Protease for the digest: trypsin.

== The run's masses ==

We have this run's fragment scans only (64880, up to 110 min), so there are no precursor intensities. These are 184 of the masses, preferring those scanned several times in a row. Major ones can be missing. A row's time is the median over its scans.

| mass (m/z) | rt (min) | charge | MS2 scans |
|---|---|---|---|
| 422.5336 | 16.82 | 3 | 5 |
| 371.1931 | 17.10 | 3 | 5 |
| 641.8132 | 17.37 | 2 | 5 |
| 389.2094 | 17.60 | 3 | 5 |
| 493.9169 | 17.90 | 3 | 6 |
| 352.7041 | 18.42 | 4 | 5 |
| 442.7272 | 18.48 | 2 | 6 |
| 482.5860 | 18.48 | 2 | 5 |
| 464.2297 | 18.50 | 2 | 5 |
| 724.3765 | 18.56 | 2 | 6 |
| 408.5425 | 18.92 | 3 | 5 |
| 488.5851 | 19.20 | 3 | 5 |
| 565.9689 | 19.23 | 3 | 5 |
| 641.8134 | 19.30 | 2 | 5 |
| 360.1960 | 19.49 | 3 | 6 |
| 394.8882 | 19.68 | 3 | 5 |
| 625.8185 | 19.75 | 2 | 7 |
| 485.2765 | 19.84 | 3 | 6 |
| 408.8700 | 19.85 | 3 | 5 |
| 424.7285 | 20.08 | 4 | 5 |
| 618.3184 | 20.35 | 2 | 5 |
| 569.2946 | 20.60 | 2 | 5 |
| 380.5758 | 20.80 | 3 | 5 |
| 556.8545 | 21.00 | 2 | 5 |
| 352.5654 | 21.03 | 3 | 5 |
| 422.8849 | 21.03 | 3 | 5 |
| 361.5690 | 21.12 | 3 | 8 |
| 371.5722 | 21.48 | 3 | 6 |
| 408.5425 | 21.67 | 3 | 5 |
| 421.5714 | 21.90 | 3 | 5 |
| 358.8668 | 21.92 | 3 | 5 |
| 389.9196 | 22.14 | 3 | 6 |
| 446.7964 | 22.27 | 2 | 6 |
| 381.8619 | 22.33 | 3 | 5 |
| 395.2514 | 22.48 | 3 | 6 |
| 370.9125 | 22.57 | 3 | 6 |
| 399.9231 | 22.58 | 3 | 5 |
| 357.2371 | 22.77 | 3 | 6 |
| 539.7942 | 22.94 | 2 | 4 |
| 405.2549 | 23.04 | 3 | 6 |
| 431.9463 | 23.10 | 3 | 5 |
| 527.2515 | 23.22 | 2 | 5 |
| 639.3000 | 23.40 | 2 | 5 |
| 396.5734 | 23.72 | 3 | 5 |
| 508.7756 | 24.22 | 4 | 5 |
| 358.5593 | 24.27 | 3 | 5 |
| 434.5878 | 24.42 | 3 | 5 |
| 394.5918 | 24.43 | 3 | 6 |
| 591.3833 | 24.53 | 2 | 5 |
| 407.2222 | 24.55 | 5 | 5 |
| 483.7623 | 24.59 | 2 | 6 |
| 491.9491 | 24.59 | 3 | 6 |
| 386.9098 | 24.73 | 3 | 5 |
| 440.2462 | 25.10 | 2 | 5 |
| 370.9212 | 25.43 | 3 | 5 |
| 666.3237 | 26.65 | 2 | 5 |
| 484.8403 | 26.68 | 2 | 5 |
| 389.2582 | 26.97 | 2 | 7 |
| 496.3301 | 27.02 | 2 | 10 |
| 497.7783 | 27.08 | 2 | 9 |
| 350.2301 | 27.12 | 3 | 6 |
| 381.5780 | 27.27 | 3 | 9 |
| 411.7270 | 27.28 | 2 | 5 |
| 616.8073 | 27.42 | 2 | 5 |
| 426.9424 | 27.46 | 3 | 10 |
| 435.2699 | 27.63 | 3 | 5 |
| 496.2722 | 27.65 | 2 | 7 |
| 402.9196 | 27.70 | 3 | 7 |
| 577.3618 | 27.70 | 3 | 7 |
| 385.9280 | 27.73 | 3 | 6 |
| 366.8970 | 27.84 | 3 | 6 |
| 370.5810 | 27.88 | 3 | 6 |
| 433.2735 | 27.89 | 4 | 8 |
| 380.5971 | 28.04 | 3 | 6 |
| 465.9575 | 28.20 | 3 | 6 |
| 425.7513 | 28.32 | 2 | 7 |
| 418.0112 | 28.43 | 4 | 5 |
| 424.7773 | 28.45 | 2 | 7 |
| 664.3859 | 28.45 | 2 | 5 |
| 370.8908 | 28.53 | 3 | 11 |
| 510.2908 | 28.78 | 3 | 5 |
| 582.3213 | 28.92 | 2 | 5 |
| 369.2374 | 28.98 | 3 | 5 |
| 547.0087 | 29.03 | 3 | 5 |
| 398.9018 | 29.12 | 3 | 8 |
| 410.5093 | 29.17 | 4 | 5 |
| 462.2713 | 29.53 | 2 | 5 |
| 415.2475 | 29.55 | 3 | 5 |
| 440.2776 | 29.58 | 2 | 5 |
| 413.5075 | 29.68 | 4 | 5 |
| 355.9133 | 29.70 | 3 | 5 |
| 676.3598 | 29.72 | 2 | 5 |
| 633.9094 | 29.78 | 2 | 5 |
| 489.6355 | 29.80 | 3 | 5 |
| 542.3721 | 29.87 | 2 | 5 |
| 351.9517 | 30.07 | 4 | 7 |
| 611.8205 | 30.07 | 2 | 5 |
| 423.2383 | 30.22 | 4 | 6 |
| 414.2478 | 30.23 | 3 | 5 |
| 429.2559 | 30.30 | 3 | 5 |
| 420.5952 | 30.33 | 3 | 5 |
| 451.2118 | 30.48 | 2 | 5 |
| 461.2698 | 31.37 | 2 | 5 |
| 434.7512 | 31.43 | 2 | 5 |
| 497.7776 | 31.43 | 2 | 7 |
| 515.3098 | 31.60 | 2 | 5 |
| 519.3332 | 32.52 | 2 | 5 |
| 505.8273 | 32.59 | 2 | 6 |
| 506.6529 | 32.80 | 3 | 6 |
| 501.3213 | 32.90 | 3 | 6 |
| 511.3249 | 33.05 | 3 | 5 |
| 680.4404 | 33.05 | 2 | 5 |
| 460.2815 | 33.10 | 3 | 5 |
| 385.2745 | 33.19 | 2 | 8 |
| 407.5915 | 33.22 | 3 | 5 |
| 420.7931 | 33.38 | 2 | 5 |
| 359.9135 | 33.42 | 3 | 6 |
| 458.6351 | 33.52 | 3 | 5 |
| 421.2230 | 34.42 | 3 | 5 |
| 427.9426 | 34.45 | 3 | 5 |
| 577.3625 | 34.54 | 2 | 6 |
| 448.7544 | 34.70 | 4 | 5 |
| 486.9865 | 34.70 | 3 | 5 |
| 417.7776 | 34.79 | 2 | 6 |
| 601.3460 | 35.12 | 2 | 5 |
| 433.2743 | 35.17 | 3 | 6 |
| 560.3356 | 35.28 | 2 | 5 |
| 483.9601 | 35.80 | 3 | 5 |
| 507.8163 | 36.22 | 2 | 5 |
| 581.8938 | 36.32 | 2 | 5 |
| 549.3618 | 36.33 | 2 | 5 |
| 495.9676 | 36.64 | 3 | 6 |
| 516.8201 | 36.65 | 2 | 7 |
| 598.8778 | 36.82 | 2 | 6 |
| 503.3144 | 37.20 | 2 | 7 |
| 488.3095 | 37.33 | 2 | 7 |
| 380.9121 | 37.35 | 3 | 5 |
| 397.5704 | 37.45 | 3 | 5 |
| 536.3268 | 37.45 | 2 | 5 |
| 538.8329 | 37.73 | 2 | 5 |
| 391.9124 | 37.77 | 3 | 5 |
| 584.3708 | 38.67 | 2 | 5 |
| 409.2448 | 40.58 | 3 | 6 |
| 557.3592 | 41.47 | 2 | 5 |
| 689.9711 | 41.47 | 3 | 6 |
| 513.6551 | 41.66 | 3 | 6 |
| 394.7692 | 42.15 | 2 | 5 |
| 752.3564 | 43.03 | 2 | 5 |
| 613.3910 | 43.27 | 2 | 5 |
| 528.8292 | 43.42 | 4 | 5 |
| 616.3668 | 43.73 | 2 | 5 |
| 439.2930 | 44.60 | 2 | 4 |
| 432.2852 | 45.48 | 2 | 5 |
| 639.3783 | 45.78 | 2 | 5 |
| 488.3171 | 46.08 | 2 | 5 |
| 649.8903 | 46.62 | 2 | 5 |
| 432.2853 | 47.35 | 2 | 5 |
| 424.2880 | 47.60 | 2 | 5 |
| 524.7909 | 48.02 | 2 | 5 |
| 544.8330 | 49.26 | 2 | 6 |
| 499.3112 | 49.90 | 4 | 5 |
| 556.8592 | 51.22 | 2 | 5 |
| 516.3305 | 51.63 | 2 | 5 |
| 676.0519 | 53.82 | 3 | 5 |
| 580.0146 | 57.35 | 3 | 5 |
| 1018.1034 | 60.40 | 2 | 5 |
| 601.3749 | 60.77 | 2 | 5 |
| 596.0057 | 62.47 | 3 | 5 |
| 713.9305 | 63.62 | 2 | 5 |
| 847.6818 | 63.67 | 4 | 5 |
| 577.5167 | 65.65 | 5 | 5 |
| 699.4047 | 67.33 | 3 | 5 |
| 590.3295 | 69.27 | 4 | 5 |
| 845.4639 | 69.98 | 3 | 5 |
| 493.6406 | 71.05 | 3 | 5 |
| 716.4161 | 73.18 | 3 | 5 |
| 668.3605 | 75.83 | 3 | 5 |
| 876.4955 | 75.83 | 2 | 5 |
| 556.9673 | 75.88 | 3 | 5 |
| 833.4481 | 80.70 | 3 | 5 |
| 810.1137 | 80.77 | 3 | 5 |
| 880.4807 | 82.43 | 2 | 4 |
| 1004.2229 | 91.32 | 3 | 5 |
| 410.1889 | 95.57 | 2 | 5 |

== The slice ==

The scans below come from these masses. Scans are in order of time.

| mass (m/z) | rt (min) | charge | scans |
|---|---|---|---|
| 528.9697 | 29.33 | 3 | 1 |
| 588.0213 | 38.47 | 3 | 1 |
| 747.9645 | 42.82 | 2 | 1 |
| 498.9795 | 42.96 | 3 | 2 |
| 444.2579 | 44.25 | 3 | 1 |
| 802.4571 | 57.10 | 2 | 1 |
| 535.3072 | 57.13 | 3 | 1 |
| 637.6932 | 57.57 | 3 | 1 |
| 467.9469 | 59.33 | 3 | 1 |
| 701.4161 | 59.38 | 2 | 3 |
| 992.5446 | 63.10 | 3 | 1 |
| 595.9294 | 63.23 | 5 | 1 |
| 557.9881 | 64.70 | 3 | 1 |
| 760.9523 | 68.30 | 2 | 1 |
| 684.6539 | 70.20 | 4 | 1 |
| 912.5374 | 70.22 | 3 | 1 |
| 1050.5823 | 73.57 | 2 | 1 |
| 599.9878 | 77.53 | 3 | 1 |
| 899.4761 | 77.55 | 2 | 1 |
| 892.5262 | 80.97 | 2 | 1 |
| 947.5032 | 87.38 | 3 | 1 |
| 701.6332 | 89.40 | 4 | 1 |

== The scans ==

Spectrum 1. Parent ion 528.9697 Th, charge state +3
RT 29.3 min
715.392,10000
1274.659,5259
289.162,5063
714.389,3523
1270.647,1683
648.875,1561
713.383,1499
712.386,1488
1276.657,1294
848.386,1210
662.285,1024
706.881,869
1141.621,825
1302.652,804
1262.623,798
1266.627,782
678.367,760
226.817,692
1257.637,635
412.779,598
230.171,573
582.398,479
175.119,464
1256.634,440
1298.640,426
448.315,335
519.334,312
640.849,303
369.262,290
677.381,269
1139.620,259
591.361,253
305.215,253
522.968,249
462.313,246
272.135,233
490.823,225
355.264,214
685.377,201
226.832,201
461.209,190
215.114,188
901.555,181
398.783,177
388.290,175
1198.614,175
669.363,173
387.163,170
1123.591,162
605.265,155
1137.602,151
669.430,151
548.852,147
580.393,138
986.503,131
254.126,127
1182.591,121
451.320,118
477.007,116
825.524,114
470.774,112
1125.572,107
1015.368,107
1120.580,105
Peak labels: y1 (175.119), y2-NH3 (215.114), y3-NH3 (272.135), y3 (289.162), cleaved tag (305.215), b1^2 (369.262), y4-NH3 (387.163), b2^2 (412.779), y5 (461.209), b3^2 (462.313), b4^2 (490.823), b5^2 (519.334), p-H2O^3 (522.968), b7^2 (591.361), y7 (605.265), b8^2 (648.875), y8 (662.285), b9^2 (677.381), y10 (848.386)
Possible sequences:
1. [TMTpro]-K[TMTpro]SVGGSGDGGR (prob. 0.99)

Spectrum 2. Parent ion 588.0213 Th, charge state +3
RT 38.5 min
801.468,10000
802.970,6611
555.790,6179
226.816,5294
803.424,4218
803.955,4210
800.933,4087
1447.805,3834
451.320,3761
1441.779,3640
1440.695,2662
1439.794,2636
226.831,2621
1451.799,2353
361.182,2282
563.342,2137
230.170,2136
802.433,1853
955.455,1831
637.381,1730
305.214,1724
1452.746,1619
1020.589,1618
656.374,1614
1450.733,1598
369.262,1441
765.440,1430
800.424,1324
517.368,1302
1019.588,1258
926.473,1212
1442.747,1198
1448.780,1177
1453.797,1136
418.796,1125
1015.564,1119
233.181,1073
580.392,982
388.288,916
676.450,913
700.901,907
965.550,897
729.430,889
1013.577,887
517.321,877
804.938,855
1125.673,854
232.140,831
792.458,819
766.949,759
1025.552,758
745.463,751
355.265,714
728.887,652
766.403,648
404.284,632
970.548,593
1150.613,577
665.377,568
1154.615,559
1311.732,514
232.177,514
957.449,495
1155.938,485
Peak labels: cleaved tag (305.214), b1^2 (369.262), b2^2 (418.796), y1 (451.320), b5^2 (563.342), y3 (637.381), b7^2 (656.374), y6 (926.473), y7 (1025.552), b5 (1125.673), b7 (1311.732)
Possible sequences:
1. [TMTpro]-K[TMTpro]VSSDADK[TMTpro] (prob. 0.90)

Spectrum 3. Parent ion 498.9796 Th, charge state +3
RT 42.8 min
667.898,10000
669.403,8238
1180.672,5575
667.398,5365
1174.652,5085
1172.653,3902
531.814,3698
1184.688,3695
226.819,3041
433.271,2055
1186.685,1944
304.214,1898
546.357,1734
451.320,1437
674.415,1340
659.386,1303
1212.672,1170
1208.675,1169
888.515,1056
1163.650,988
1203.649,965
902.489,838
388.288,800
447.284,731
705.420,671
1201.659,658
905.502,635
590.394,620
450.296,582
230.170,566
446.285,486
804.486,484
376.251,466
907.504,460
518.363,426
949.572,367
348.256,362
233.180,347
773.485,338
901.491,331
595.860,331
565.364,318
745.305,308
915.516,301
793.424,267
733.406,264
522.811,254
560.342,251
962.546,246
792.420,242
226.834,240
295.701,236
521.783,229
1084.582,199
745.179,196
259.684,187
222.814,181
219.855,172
Peak labels: y2-NH3^2 (295.701), y2^2 (304.214), a1 (348.256), b1 (376.251), b2 (433.271), y1 (451.320), a3 (518.363), b7^2 (522.811), b3 (546.357), y7^2 (560.342), y2-NH3 (590.394), b4 (674.415), y3-NH3 (705.420), b5 (773.485), y4-NH3 (804.486), b6 (888.515), y5 (949.572)
Possible sequences:
1. [TMTpro]-AGIQVDRK[TMTpro] (prob. 0.99)

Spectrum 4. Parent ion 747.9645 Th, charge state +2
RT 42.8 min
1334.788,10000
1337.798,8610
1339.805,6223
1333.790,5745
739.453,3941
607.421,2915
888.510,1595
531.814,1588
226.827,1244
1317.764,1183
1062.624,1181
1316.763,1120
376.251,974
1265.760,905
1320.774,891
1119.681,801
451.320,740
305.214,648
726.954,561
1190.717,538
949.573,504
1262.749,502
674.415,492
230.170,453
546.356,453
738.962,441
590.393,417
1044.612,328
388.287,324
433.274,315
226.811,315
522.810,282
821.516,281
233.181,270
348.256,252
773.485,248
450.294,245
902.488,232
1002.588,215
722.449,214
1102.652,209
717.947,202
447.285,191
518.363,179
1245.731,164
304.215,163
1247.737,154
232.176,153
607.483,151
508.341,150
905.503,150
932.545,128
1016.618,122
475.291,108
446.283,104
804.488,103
The same neutral mass as scan 3, in a different charge state and at about the same time. The peaks in common include scan 3's b2, b3, b4, b5, b6, b7^2, y1 and y5.
Peak labels: cleaved tag (305.214), a1 (348.256), b1 (376.251), b2 (433.274), y1 (451.320), y5^2 (475.291), a3 (518.363), b7^2 (522.810), b3 (546.356), y2-NH3 (590.393), y2 (607.421), b4 (674.415), y3 (722.449), p-H2O^2 (738.962), p-NH3^2 (739.453), b5 (773.485), y4-NH3 (804.488), y4 (821.516), b6 (888.510), y5-NH3 (932.545), y5 (949.573), a7 (1016.618), b7 (1044.612), y7-NH3 (1102.652), y7 (1119.681)
Possible sequences:
1. [TMTpro]-AGIQVDRK[TMTpro] (prob. 0.99)

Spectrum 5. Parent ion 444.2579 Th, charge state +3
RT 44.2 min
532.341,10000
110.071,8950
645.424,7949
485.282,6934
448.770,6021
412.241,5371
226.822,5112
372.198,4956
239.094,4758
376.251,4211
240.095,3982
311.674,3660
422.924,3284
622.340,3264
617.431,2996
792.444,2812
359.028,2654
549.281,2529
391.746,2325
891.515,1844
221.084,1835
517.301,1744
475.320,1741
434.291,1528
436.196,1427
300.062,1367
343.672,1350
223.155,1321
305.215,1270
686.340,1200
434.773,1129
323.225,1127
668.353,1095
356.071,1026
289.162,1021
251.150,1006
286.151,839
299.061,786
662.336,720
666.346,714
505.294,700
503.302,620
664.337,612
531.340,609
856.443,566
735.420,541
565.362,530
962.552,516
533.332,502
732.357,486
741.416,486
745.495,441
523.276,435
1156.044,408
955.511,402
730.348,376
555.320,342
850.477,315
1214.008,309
Peak labels: H immonium (110.071), y7^3 (286.151), y2 (289.162), cleaved tag (305.215), y5-CH4SO^2 (311.674), y5^2 (343.672), y3-CH4SO (372.198), b1 (376.251), b5^2 (391.746), p-CH4SO^3 (422.924), y3 (436.196), b2 (475.320), y4-CH4SO (485.282), b3 (532.341), y4 (549.281), a4 (617.431), y5-CH4SO (622.340), b4 (645.424), y5 (686.340), y6-CH4SO (735.420), y7-CH4SO (792.444), y7 (856.443), y8-CH4SO (891.515), y8 (955.511)
Possible sequences:
1. [TMTpro]-AVGLHIM[Oxidation]NR (prob. 0.99)

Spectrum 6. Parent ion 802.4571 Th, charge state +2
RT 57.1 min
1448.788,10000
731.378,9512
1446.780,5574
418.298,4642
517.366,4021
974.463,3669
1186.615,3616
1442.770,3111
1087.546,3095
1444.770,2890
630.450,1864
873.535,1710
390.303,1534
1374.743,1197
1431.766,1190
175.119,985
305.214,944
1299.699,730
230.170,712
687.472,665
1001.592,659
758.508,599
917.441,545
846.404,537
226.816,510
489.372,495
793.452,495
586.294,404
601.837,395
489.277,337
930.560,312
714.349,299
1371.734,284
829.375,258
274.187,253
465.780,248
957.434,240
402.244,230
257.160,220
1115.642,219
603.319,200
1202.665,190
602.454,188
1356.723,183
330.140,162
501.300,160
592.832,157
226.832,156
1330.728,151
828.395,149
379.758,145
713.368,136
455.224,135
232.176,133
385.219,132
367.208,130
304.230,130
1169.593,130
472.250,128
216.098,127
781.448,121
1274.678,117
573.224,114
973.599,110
Peak labels: y1 (175.119), int(SQ) (216.098), y2-NH3 (257.160), y2 (274.187), cleaved tag (305.214), int(NSQ) (330.140), y3-NH3 (385.219), a1 (390.303), y3 (402.244), b1 (418.298), y4-NH3 (472.250), y4 (489.277), a2 (489.372), b2 (517.366), y5-NH3 (586.294), a3 (602.454), y5 (603.319), b3 (630.450), b4 (687.472), y7-H2O (713.368), y7-NH3 (714.349), y7 (731.378), b5 (758.508), p-H2O^2 (793.452), y8-H2O (828.395), y8-NH3 (829.375), y8 (846.404), b6 (873.535), y9 (917.441), b7 (930.560), y10-NH3 (957.434), a8 (973.599), y10 (974.463), b8 (1001.592), y11 (1087.546), b9 (1115.642), y12-NH3 (1169.593), y12 (1186.615), b10 (1202.665), b11 (1330.728)
Possible sequences:
1. [TMTpro]-LVIGADGANSQVR (prob. 0.99)

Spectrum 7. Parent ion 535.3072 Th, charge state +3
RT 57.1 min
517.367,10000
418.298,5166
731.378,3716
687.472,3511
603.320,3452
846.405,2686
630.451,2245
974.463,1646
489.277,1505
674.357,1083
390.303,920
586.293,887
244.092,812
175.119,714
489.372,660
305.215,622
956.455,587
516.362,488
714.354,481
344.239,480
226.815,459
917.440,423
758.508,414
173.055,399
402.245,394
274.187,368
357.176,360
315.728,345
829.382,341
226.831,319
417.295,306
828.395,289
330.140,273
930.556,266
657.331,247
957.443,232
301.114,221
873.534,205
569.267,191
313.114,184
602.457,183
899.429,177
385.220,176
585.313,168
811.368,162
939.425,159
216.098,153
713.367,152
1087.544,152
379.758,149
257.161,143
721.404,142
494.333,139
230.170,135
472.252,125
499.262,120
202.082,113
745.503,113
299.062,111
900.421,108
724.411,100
The same neutral mass as scan 6, in a different charge state and at about the same time. Shared peaks include that scan's y3, y4, y5, y7, y8, y9, y10 and y11.
Peak labels: int(DG) (173.055), y1 (175.119), int(NS) (202.082), int(SQ) (216.098), int(GAD) (244.092), y2-NH3 (257.161), y2 (274.187), int(GADG) (301.114), cleaved tag (305.215), int(NSQ) (330.140), int(IGAD) (357.176), y3-NH3 (385.220), a1 (390.303), y3 (402.245), b1 (418.298), y4-NH3 (472.252), y4 (489.277), a2 (489.372), b2 (517.367), y5-H2O (585.313), y5-NH3 (586.293), a3 (602.457), y5 (603.320), b3 (630.451), y6-NH3 (657.331), y6 (674.357), b4 (687.472), y7-H2O (713.367), y7-NH3 (714.354), y7 (731.378), b5 (758.508), y8-H2O (828.395), y8-NH3 (829.382), y8 (846.405), b6 (873.534), y9-H2O (899.429), y9-NH3 (900.421), y9 (917.440), b7 (930.556), y10-H2O (956.455), y10-NH3 (957.443), y10 (974.463), y11 (1087.544)
Possible sequences:
1. [TMTpro]-LVIGADGANSQVR (prob. 0.99)

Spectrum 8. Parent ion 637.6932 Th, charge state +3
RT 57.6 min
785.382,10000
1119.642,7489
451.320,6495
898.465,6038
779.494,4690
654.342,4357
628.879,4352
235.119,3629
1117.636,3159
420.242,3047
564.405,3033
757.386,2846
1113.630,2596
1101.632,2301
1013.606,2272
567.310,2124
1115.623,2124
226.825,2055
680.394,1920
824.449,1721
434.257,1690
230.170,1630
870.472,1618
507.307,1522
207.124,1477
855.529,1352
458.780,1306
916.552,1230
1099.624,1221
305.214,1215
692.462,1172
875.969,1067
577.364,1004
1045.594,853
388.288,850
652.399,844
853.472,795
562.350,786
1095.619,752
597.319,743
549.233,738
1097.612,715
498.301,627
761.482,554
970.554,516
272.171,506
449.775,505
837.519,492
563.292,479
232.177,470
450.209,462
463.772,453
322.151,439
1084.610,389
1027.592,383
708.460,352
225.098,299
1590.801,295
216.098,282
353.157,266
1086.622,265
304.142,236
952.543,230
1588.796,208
Peak labels: int(PH-CO) (207.124), int(SQ) (216.098), int(HS) (225.098), int(PH) (235.119), int(PHS-H2O) (304.142), cleaved tag (305.214), int(PHS) (322.151), int(HSQ) (353.157), b1 (434.257), y5-H2O^2 (449.775), int(PHSQ) (450.209), y1 (451.320), y5^2 (458.780), y6-H2O^2 (498.301), y6^2 (507.307), int(PHSQI) (563.292), y2 (564.405), b2 (597.319), b3 (654.342), y3 (692.462), a4 (757.386), y4-H2O (761.482), y4 (779.494), b4 (785.382), a5 (870.472), b5 (898.465), y5 (916.552), y6 (1013.606)
Possible sequences:
1. [TMTpro]-EYGMIPHSQIK[TMTpro] (prob. 0.99)

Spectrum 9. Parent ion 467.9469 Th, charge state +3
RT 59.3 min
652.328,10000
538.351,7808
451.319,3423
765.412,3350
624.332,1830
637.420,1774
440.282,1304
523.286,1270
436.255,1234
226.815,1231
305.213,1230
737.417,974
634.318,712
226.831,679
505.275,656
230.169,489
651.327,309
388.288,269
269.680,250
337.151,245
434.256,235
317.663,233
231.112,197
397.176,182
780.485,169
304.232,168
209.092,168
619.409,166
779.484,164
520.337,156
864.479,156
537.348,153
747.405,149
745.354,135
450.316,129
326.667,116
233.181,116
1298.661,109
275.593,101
Peak labels: y2^2 (269.680), cleaved tag (305.213), b1 (436.255), y1 (451.319), b2-H2O (505.275), y2-H2O (520.337), b2 (523.286), y2 (538.351), y3-H2O (619.409), a3 (624.332), b3-H2O (634.318), y3 (637.420), b3 (652.328), a4 (737.417), b4-H2O (747.405), b4 (765.412), b5 (864.479)
Possible sequences:
1. [TMTpro]-MSEIVSK[TMTpro] (prob. 0.99)

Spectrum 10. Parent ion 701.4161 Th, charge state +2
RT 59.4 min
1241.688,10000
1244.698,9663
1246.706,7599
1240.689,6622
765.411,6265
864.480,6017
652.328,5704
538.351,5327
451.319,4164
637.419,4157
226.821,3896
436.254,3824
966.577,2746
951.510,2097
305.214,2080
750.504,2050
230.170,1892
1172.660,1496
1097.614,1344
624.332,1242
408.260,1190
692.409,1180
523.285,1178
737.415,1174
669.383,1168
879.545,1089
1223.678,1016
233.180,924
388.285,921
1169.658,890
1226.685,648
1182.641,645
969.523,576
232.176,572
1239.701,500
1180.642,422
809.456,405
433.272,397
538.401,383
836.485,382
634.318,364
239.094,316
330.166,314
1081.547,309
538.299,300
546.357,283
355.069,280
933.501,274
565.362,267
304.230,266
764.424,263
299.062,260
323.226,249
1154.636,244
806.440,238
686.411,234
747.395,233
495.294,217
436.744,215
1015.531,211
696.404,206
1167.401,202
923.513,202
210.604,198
The same neutral mass as scan 9, in a different charge state and at about the same time. Shared peaks include scan 9's b1, b2, b3, b4, b5, y1, y2 and y3.
Peak labels: cleaved tag (305.214), int(SEI) (330.166), a1 (408.260), b1 (436.254), y1 (451.319), a2 (495.294), b2 (523.285), y2 (538.351), a3 (624.332), b3-H2O (634.318), y3 (637.419), b3 (652.328), p-H2O^2 (692.409), a4 (737.415), b4-H2O (747.395), y4 (750.504), b4 (765.411), a5 (836.485), b5 (864.480), y5 (879.545), a6 (923.513), b6-H2O (933.501), b6 (951.510), y6 (966.577)
Possible sequences:
1. [TMTpro]-MSEIVSK[TMTpro] (prob. 0.99)

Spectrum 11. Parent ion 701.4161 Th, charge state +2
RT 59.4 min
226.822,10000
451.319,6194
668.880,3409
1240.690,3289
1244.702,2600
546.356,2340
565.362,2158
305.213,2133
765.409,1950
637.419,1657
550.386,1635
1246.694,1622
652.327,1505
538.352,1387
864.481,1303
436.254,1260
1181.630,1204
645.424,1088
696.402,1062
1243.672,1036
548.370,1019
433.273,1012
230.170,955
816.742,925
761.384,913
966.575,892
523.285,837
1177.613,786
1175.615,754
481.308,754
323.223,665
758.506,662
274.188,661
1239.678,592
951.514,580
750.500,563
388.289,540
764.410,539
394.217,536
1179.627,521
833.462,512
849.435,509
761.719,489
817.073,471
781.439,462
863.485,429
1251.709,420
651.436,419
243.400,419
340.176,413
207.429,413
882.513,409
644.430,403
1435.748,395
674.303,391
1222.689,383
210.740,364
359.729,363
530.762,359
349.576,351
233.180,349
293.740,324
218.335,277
Same precursor as scan 10 and at about the same time. The peaks in common include that scan's b4, b5, b6, y1, y2, y3, y4 and y6.
Peak labels: cleaved tag (305.213), b1 (436.254), y1 (451.319), b2 (523.285), y2 (538.352), y3 (637.419), b3 (652.327), y4 (750.500), b4 (765.409), b5 (864.481), b6 (951.514), y6 (966.575)
Possible sequences:
1. [TMTpro]-MSEIVSK[TMTpro] (prob. 0.95)

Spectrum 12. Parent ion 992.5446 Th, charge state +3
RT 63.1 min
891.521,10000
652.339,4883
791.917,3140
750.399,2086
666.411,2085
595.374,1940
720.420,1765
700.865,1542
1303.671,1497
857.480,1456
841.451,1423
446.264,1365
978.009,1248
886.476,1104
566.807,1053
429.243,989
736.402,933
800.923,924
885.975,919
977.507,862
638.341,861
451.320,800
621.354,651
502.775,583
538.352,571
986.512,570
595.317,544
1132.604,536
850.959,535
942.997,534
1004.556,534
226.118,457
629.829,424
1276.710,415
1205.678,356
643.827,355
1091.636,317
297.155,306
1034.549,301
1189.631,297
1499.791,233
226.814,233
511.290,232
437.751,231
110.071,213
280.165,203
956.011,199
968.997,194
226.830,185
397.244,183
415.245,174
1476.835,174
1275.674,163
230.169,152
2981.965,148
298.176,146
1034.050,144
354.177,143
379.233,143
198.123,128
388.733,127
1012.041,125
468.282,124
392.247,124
Peak labels: H immonium (110.071), int(PQ-CO) (198.123), int(PQ) (226.118), int(PVT-H2O) (280.165), int(PQA) (297.155), int(PVT) (298.176), int(PQAG) (354.177), y5-H2O^2 (388.733), b1 (392.247), int(PVTV) (397.244), b5^2 (429.243), y6-NH3^2 (437.751), y6^2 (446.264), y1 (451.320), int(PVTVA) (468.282), b6^2 (502.775), y2 (538.352), b7^2 (566.807), b8^2 (595.317), y3 (595.374), b3 (621.354), b9-NH3^2 (643.827), b9^2 (652.339), y4 (666.411), b10^2 (700.865), b4 (720.420), b11^2 (750.399), b12-H2O^2 (791.917), b12^2 (800.923), b13-H2O^2 (841.451), b5 (857.480), b14^2 (885.975), b14^2 13C (886.476), y6 (891.521), b15^2 (942.997), b16-H2O^2 (977.507), b16-H2O^2 13C (978.009), b16^2 (986.512), b6 (1004.556), b17-H2O^2 (1034.050), b17-NH3^2 (1034.549), y8 (1091.636), b7 (1132.604), b8 (1189.631), y9 (1205.678), a9 (1275.674), y10 (1276.710), b9 (1303.671), y12 (1476.835), b11 (1499.791)
Possible sequences:
1. [TMTpro]-SQTVHFQGNPVTVANSIPQAGSK[TMTpro] (prob. 0.99)

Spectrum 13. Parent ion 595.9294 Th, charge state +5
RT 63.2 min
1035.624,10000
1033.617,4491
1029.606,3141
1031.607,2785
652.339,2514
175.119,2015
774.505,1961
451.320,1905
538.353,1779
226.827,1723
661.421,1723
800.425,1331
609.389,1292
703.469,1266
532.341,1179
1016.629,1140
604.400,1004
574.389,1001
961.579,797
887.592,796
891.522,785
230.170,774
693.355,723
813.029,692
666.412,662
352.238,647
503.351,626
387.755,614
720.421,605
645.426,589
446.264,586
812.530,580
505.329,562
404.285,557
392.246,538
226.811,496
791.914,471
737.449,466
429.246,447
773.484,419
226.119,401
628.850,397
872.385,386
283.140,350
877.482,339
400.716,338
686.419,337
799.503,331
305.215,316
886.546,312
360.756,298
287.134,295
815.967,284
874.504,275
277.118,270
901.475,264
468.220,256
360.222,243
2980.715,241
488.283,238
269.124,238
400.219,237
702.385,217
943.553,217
The same neutral mass as scan 12, at another charge and at about the same time. The peaks in common include that scan's b4, b5^2, b9^2, y1, y2, y4, y6 and y6^2.
Peak labels: cleaved tag (305.215), b1 (392.246), b5^2 (429.246), y6^2 (446.264), y1 (451.320), y2 (538.353), b9^2 (652.339), y4 (666.412), b4 (720.421), b12-H2O^2 (791.914), y6 (891.522)
Possible sequences:
1. [TMTpro]-SQTVHFQGNPVTVANSIPQAGSK[TMTpro] (prob. 0.90)
Likely interfering peptide: [TMTpro]-SIVVAIER [z=2] - y1 (175.119), y4 (488.283), b2 (505.329), b3 (604.400), y6 (686.419), b4 (703.469), b5 (774.505), y7 (799.503), b6 (887.592), b7 (1016.629)

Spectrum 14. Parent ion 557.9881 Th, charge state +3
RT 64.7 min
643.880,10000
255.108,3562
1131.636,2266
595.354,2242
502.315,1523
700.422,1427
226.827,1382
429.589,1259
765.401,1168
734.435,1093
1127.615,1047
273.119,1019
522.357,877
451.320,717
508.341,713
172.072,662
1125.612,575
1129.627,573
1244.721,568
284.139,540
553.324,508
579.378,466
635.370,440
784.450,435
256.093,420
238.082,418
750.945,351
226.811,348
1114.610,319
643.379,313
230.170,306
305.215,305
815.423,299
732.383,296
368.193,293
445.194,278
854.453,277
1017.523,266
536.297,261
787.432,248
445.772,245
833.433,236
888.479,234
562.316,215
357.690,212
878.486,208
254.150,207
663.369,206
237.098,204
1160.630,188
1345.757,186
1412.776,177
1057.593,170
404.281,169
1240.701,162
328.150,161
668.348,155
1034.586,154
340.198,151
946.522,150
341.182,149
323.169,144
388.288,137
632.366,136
Peak labels: b2 (172.072), b3-H2O (255.108), b3-NH3 (256.093), b3 (273.119), int(PW) (284.139), cleaved tag (305.215), b4-H2O (368.193), y5^2 (445.772), y1 (451.320), y6^2 (502.315), y2 (522.357), int(PWLR) (553.324), y7^2 (595.354), y8-NH3^2 (635.370), y8^2 (643.880), y9^2 (700.422), y4 (734.435), y10^2 (750.945), int(PWLRPD) (765.401)
Possible sequences:
1. NGTLPWLRPDAK[TMTpro] (prob. 0.99)

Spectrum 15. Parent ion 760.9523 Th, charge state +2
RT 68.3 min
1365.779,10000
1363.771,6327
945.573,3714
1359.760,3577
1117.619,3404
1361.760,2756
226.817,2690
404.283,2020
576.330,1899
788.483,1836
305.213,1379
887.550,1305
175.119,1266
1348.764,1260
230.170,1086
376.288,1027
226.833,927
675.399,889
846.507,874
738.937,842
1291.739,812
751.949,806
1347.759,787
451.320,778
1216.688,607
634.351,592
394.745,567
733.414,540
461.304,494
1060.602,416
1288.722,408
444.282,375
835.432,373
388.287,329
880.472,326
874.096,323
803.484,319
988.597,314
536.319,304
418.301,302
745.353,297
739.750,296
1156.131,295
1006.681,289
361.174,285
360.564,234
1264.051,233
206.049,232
Peak labels: y1 (175.119), cleaved tag (305.213), int(TTAS) (361.174), a1 (376.288), b1 (404.283), b2 (461.304), b3 (576.330), y6 (634.351), b4 (675.399), y7 (733.414), p-H2O^2 (751.949), b5 (788.483), y8 (846.507), b6 (887.550), y9 (945.573), b7 (988.597), y10 (1060.602), y11 (1117.619)
Possible sequences:
1. [TMTpro]-VGDVLVTTASVR (prob. 0.99)

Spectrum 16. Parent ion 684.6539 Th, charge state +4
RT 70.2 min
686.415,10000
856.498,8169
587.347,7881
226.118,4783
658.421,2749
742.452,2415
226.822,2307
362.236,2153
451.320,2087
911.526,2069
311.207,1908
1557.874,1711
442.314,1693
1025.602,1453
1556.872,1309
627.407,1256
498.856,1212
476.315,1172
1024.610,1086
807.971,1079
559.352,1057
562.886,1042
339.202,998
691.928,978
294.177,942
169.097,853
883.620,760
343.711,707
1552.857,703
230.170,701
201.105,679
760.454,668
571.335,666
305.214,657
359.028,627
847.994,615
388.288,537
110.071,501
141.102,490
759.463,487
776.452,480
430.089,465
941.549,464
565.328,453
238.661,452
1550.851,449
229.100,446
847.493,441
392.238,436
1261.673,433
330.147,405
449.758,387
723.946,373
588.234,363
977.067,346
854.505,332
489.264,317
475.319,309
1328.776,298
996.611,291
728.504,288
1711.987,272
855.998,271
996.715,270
Peak labels: int(PA-CO) (141.102), int(PA) (169.097), int(PM-CO) (201.105), int(PQ) (226.118), int(PM) (229.100), cleaved tag (305.214), int(PMT) (330.147), int(PAGL) (339.202), b1 (362.236), y2^2 (442.314), y1 (451.320), y3^2 (498.856), a3 (559.352), y4^2 (562.886), y9^3 (571.335), b3 (587.347), int(PMTEE) (588.234), y5^2 (627.407), a4 (658.421), b4 (686.415), y6^2 (691.928), y7^2 (742.452), y8^2 (807.971), y9-H2O^2 (847.493), y9-H2O^2 13C (847.994), b6 (854.505), y9^2 (856.498), y2 (883.620), b7 (911.526), y11^2 (941.549), y12^2 (977.067), a8 (996.611), y3 (996.715), b8 (1024.610), y13^2 (1025.602), y9 (1711.987)
Possible sequences:
1. [TMTpro]-GPQVPAGLPMTEEQLK[TMTpro]K[TMTpro] (prob. 0.99)

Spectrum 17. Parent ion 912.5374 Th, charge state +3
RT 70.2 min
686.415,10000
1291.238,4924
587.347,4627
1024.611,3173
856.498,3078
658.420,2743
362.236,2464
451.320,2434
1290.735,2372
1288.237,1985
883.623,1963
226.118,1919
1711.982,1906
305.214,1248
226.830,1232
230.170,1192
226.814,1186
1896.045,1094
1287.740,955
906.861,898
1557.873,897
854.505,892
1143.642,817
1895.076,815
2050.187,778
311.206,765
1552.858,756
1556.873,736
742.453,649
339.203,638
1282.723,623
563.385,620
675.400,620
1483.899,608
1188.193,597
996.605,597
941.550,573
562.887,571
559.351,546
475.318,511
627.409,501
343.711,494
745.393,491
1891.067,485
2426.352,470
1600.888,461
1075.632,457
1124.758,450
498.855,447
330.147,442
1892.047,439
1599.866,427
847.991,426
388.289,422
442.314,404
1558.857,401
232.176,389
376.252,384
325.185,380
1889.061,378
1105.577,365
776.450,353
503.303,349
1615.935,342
Same neutral mass as scan 16, in a different charge state and at about the same time. Recurring here: scan 16's y2^2, y3^2, y4^2, y5^2, y7^2, y9, y9^2 and y11^2.
Peak labels: int(PQ) (226.118), cleaved tag (305.214), int(PQV) (325.185), int(PMT) (330.147), int(PAGL) (339.203), b1 (362.236), y2^2 (442.314), y1 (451.320), y3^2 (498.855), a3 (559.351), y4^2 (562.887), y4^2 13C (563.385), b3 (587.347), y5^2 (627.409), a4 (658.420), b4 (686.415), y7^2 (742.453), y9-NH3^2 (847.991), b6 (854.505), y9^2 (856.498), y2 (883.623), p-NH3^3 (906.861), y11^2 (941.550), b8 (1024.611), y4 (1124.758), y7 (1483.899), y9 (1711.982), y13 (2050.187)
Possible sequences:
1. [TMTpro]-GPQVPAGLPMTEEQLK[TMTpro]K[TMTpro] (prob. 0.99)

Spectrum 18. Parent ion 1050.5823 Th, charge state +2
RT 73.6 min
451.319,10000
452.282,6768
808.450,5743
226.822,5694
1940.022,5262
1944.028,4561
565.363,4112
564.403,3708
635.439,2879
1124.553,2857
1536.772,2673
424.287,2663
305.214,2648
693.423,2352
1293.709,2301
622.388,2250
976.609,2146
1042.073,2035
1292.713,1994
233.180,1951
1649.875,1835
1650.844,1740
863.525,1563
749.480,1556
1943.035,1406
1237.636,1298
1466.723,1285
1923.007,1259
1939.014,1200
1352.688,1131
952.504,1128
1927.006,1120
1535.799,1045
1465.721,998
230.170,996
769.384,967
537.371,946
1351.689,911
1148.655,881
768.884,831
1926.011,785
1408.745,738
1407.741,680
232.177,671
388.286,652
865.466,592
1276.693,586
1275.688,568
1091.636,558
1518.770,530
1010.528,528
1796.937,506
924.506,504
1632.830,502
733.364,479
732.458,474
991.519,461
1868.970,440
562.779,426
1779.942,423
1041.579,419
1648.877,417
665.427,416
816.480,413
Peak labels: cleaved tag (305.214), a1 (424.287), y1 (451.319), b1 (452.282), a2 (537.371), y2 (564.403), b2 (565.363), b3 (622.388), y3 (635.439), a4 (665.427), b4 (693.423), y4-NH3 (732.458), y4 (749.480), b5 (808.450), y5 (863.525), b6 (865.466), a7 (924.506), b7 (952.504), y6 (976.609), b8-H2O (991.519), p-H2O^2 (1041.579), p-NH3^2 (1042.073), y7 (1091.636), b9 (1124.553), y8 (1148.655), b10 (1237.636), y10-NH3 (1275.688), y10-NH3 13C (1276.693), y10 (1292.713), y10 13C (1293.709), b11 (1351.689), b11 13C (1352.688), y11 (1407.741), y11 13C (1408.745), b12 (1465.721), b12 13C (1466.723), y13 (1535.799), b14-NH3 (1632.830), y14 (1648.877)
Possible sequences:
1. [TMTpro]-FLGADGSGDLNNAIK[TMTpro] (prob. 0.99)

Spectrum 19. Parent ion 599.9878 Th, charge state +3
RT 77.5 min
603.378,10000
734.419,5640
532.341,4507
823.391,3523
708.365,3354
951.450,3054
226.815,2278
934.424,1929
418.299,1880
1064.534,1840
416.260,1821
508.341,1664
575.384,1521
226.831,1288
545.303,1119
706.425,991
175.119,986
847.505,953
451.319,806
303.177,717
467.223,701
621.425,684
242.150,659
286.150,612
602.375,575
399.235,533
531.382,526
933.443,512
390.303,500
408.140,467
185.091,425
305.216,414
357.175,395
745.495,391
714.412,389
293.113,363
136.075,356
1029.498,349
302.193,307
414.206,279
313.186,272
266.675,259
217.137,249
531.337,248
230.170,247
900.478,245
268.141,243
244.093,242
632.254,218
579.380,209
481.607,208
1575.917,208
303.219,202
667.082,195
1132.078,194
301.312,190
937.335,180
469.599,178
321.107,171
Peak labels: Y immonium (136.075), y1 (175.119), int(LQ) (242.150), int(QD) (244.093), y2-NH3 (286.150), int(YE) (293.113), y2 (303.177), cleaved tag (305.216), int(LQD) (357.175), a1 (390.303), y3-NH3 (399.235), int(DYE) (408.140), y3 (416.260), b1 (418.299), y7-H2O^2 (467.223), b2 (532.341), y4 (545.303), a3 (575.384), b3 (603.378), a4 (706.425), y5 (708.365), b4 (734.419), y6 (823.391), b5 (847.505), y7-H2O (933.443), y7-NH3 (934.424), y7 (951.450), y8 (1064.534)
Possible sequences:
1. [TMTpro]-INAMLQDYELQR (prob. 0.99)

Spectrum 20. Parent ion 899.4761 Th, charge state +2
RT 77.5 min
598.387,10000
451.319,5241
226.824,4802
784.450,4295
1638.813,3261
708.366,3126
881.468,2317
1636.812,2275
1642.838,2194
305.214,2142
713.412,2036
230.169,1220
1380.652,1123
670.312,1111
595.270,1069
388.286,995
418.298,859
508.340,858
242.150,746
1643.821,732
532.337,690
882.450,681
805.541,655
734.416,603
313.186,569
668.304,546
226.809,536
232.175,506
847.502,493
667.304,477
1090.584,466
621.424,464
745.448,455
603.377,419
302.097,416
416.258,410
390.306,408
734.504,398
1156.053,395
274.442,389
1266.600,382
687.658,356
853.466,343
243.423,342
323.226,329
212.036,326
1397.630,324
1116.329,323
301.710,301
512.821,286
Same neutral mass as scan 19, at another charge and at about the same time. Recurring here: scan 19's b1, b2, b3, b4, b5, y3 and y5.
Peak labels: cleaved tag (305.214), a1 (390.306), y3 (416.258), b1 (418.298), b2 (532.337), b3 (603.377), y5 (708.366), b4 (734.416), b5 (847.502), b7 (1090.584), y10 (1266.600), y11 (1380.652)
Possible sequences:
1. [TMTpro]-INAMLQDYELQR (prob. 0.90)

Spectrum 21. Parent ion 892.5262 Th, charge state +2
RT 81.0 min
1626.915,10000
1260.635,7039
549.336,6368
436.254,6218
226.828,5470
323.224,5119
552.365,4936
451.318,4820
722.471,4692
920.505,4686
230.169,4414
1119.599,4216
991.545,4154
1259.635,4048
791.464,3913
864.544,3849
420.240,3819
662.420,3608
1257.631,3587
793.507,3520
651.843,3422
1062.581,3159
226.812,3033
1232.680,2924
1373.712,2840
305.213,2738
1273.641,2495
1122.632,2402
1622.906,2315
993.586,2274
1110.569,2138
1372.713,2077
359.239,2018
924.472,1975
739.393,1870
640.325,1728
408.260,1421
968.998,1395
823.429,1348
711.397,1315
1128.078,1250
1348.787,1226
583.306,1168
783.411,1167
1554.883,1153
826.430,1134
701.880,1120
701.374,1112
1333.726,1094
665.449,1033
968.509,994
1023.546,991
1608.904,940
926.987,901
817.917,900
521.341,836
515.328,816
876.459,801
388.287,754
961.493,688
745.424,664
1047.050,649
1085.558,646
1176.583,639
Peak labels: cleaved tag (305.213), a1 (408.260), b1 (436.254), y1 (451.318), a2 (521.341), b2 (549.336), y2 (552.365), b3 (662.420), y3 (665.449), y4 (722.471), b4 (791.464), y5 (793.507), y6 (864.544), b5 (920.505), b6 (991.545), y7 (993.586), b7 (1062.581), b8 (1119.599), y8 (1122.632), b9 (1232.680), b10 (1333.726), y10 (1348.787)
Possible sequences:
1. [TMTpro]-MLIEEAAGITK[TMTpro] (prob. 0.99)

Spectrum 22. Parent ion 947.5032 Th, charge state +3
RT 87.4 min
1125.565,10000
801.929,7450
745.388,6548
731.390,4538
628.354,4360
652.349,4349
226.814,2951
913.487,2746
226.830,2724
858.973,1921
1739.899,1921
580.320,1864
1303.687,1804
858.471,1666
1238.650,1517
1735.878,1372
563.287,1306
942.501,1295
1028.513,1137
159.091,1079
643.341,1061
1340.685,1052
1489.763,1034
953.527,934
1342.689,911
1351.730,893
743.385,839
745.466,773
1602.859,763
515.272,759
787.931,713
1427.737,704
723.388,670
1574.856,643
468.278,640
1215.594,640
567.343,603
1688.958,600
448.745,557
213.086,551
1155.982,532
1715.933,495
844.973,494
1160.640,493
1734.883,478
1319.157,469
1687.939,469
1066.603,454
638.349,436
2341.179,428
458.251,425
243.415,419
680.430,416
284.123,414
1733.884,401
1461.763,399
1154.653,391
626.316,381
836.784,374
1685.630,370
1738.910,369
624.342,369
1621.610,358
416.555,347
Peak labels: W immonium (159.091), int(PD) (213.086), int(PDA) (284.123), y3 (458.251), y4 (515.272), y10^2 (563.287), b8^2 (580.320), y5 (628.354), b10-H2O^2 (643.341), b10^2 (652.349), y6 (743.385), b11^2 (745.388), b12^2 (801.929), b13^2 (858.471), b13^2 13C (858.973), y8 (913.487), y9 (1028.513), y10 (1125.565), y11 (1238.650), b10 (1303.687), y12 (1351.730), b11 (1489.763), a12 (1574.856), b12 (1602.859), a13 (1687.939), b13 (1715.933)
Possible sequences:
1. [TMTpro]-GRPNTTVESGWLIPDAVDLGPWR (prob. 0.99)
Likely interfering peptide: [TMTpro]-YVLSADIWPELER [z=2] - b2 (567.343), b3 (680.430), y7 (942.501), b6 (953.527), b7 (1066.603), y10 (1215.594)

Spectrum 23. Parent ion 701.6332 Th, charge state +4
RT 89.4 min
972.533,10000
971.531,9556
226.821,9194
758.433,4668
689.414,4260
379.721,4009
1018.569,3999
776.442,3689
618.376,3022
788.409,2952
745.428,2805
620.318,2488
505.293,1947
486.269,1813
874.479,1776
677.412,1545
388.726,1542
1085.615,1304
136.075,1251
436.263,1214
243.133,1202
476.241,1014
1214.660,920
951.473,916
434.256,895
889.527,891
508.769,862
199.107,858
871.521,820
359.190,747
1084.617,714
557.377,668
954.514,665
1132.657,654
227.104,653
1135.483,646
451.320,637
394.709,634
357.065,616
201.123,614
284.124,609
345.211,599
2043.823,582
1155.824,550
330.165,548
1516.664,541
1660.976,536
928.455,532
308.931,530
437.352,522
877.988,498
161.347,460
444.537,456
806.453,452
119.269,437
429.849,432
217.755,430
Peak labels: Y immonium (136.075), y1 (451.320), y6^2 (508.769), b3 (620.318), y3 (677.412), b5 (788.409), y11^2 (806.453), b6 (951.473)
Possible sequences:
1. [TMTpro]-DAEPAYVAALQQLLDSHPEK[TMTpro] (prob. 0.90)
Likely interfering peptide: [TMTpro]-EALASLELPEGMGLIVR [z=3] - b2 (505.293), y5 (557.377), b3 (618.376), b4 (689.414), b5 (776.442), y8 (874.479), b6 (889.527), y9 (971.531), b7 (1018.569), y10 (1084.617)

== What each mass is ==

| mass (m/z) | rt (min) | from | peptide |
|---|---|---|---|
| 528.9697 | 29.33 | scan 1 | [TMTpro]-K[TMTpro]SVGGSGDGGR |
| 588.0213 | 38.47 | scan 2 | [TMTpro]-K[TMTpro]VSSDADK[TMTpro] |
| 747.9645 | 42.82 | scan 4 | [TMTpro]-AGIQVDRK[TMTpro] |
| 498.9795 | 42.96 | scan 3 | [TMTpro]-AGIQVDRK[TMTpro] |
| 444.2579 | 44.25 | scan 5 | [TMTpro]-AVGLHIM[Oxidation]NR |
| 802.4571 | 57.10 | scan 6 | [TMTpro]-LVIGADGANSQVR |
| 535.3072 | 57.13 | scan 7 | [TMTpro]-LVIGADGANSQVR |
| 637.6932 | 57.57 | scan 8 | [TMTpro]-EYGMIPHSQIK[TMTpro] |
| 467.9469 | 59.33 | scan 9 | [TMTpro]-MSEIVSK[TMTpro] |
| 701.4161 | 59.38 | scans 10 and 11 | [TMTpro]-MSEIVSK[TMTpro] |
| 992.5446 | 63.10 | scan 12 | [TMTpro]-SQTVHFQGNPVTVANSIPQAGSK[TMTpro] |
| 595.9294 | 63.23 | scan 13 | [TMTpro]-SQTVHFQGNPVTVANSIPQAGSK[TMTpro] |
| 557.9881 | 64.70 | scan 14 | NGTLPWLRPDAK[TMTpro] |
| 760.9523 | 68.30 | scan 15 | [TMTpro]-VGDVLVTTASVR |
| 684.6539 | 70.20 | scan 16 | [TMTpro]-GPQVPAGLPMTEEQLK[TMTpro]K[TMTpro] |
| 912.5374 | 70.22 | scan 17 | [TMTpro]-GPQVPAGLPMTEEQLK[TMTpro]K[TMTpro] |
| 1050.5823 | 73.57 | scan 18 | [TMTpro]-FLGADGSGDLNNAIK[TMTpro] |
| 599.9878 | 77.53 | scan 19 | [TMTpro]-INAMLQDYELQR |
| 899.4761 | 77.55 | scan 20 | [TMTpro]-INAMLQDYELQR |
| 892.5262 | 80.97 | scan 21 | [TMTpro]-MLIEEAAGITK[TMTpro] |
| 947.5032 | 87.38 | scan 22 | [TMTpro]-GRPNTTVESGWLIPDAVDLGPWR |
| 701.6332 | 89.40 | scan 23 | [TMTpro]-DAEPAYVAALQQLLDSHPEK[TMTpro] |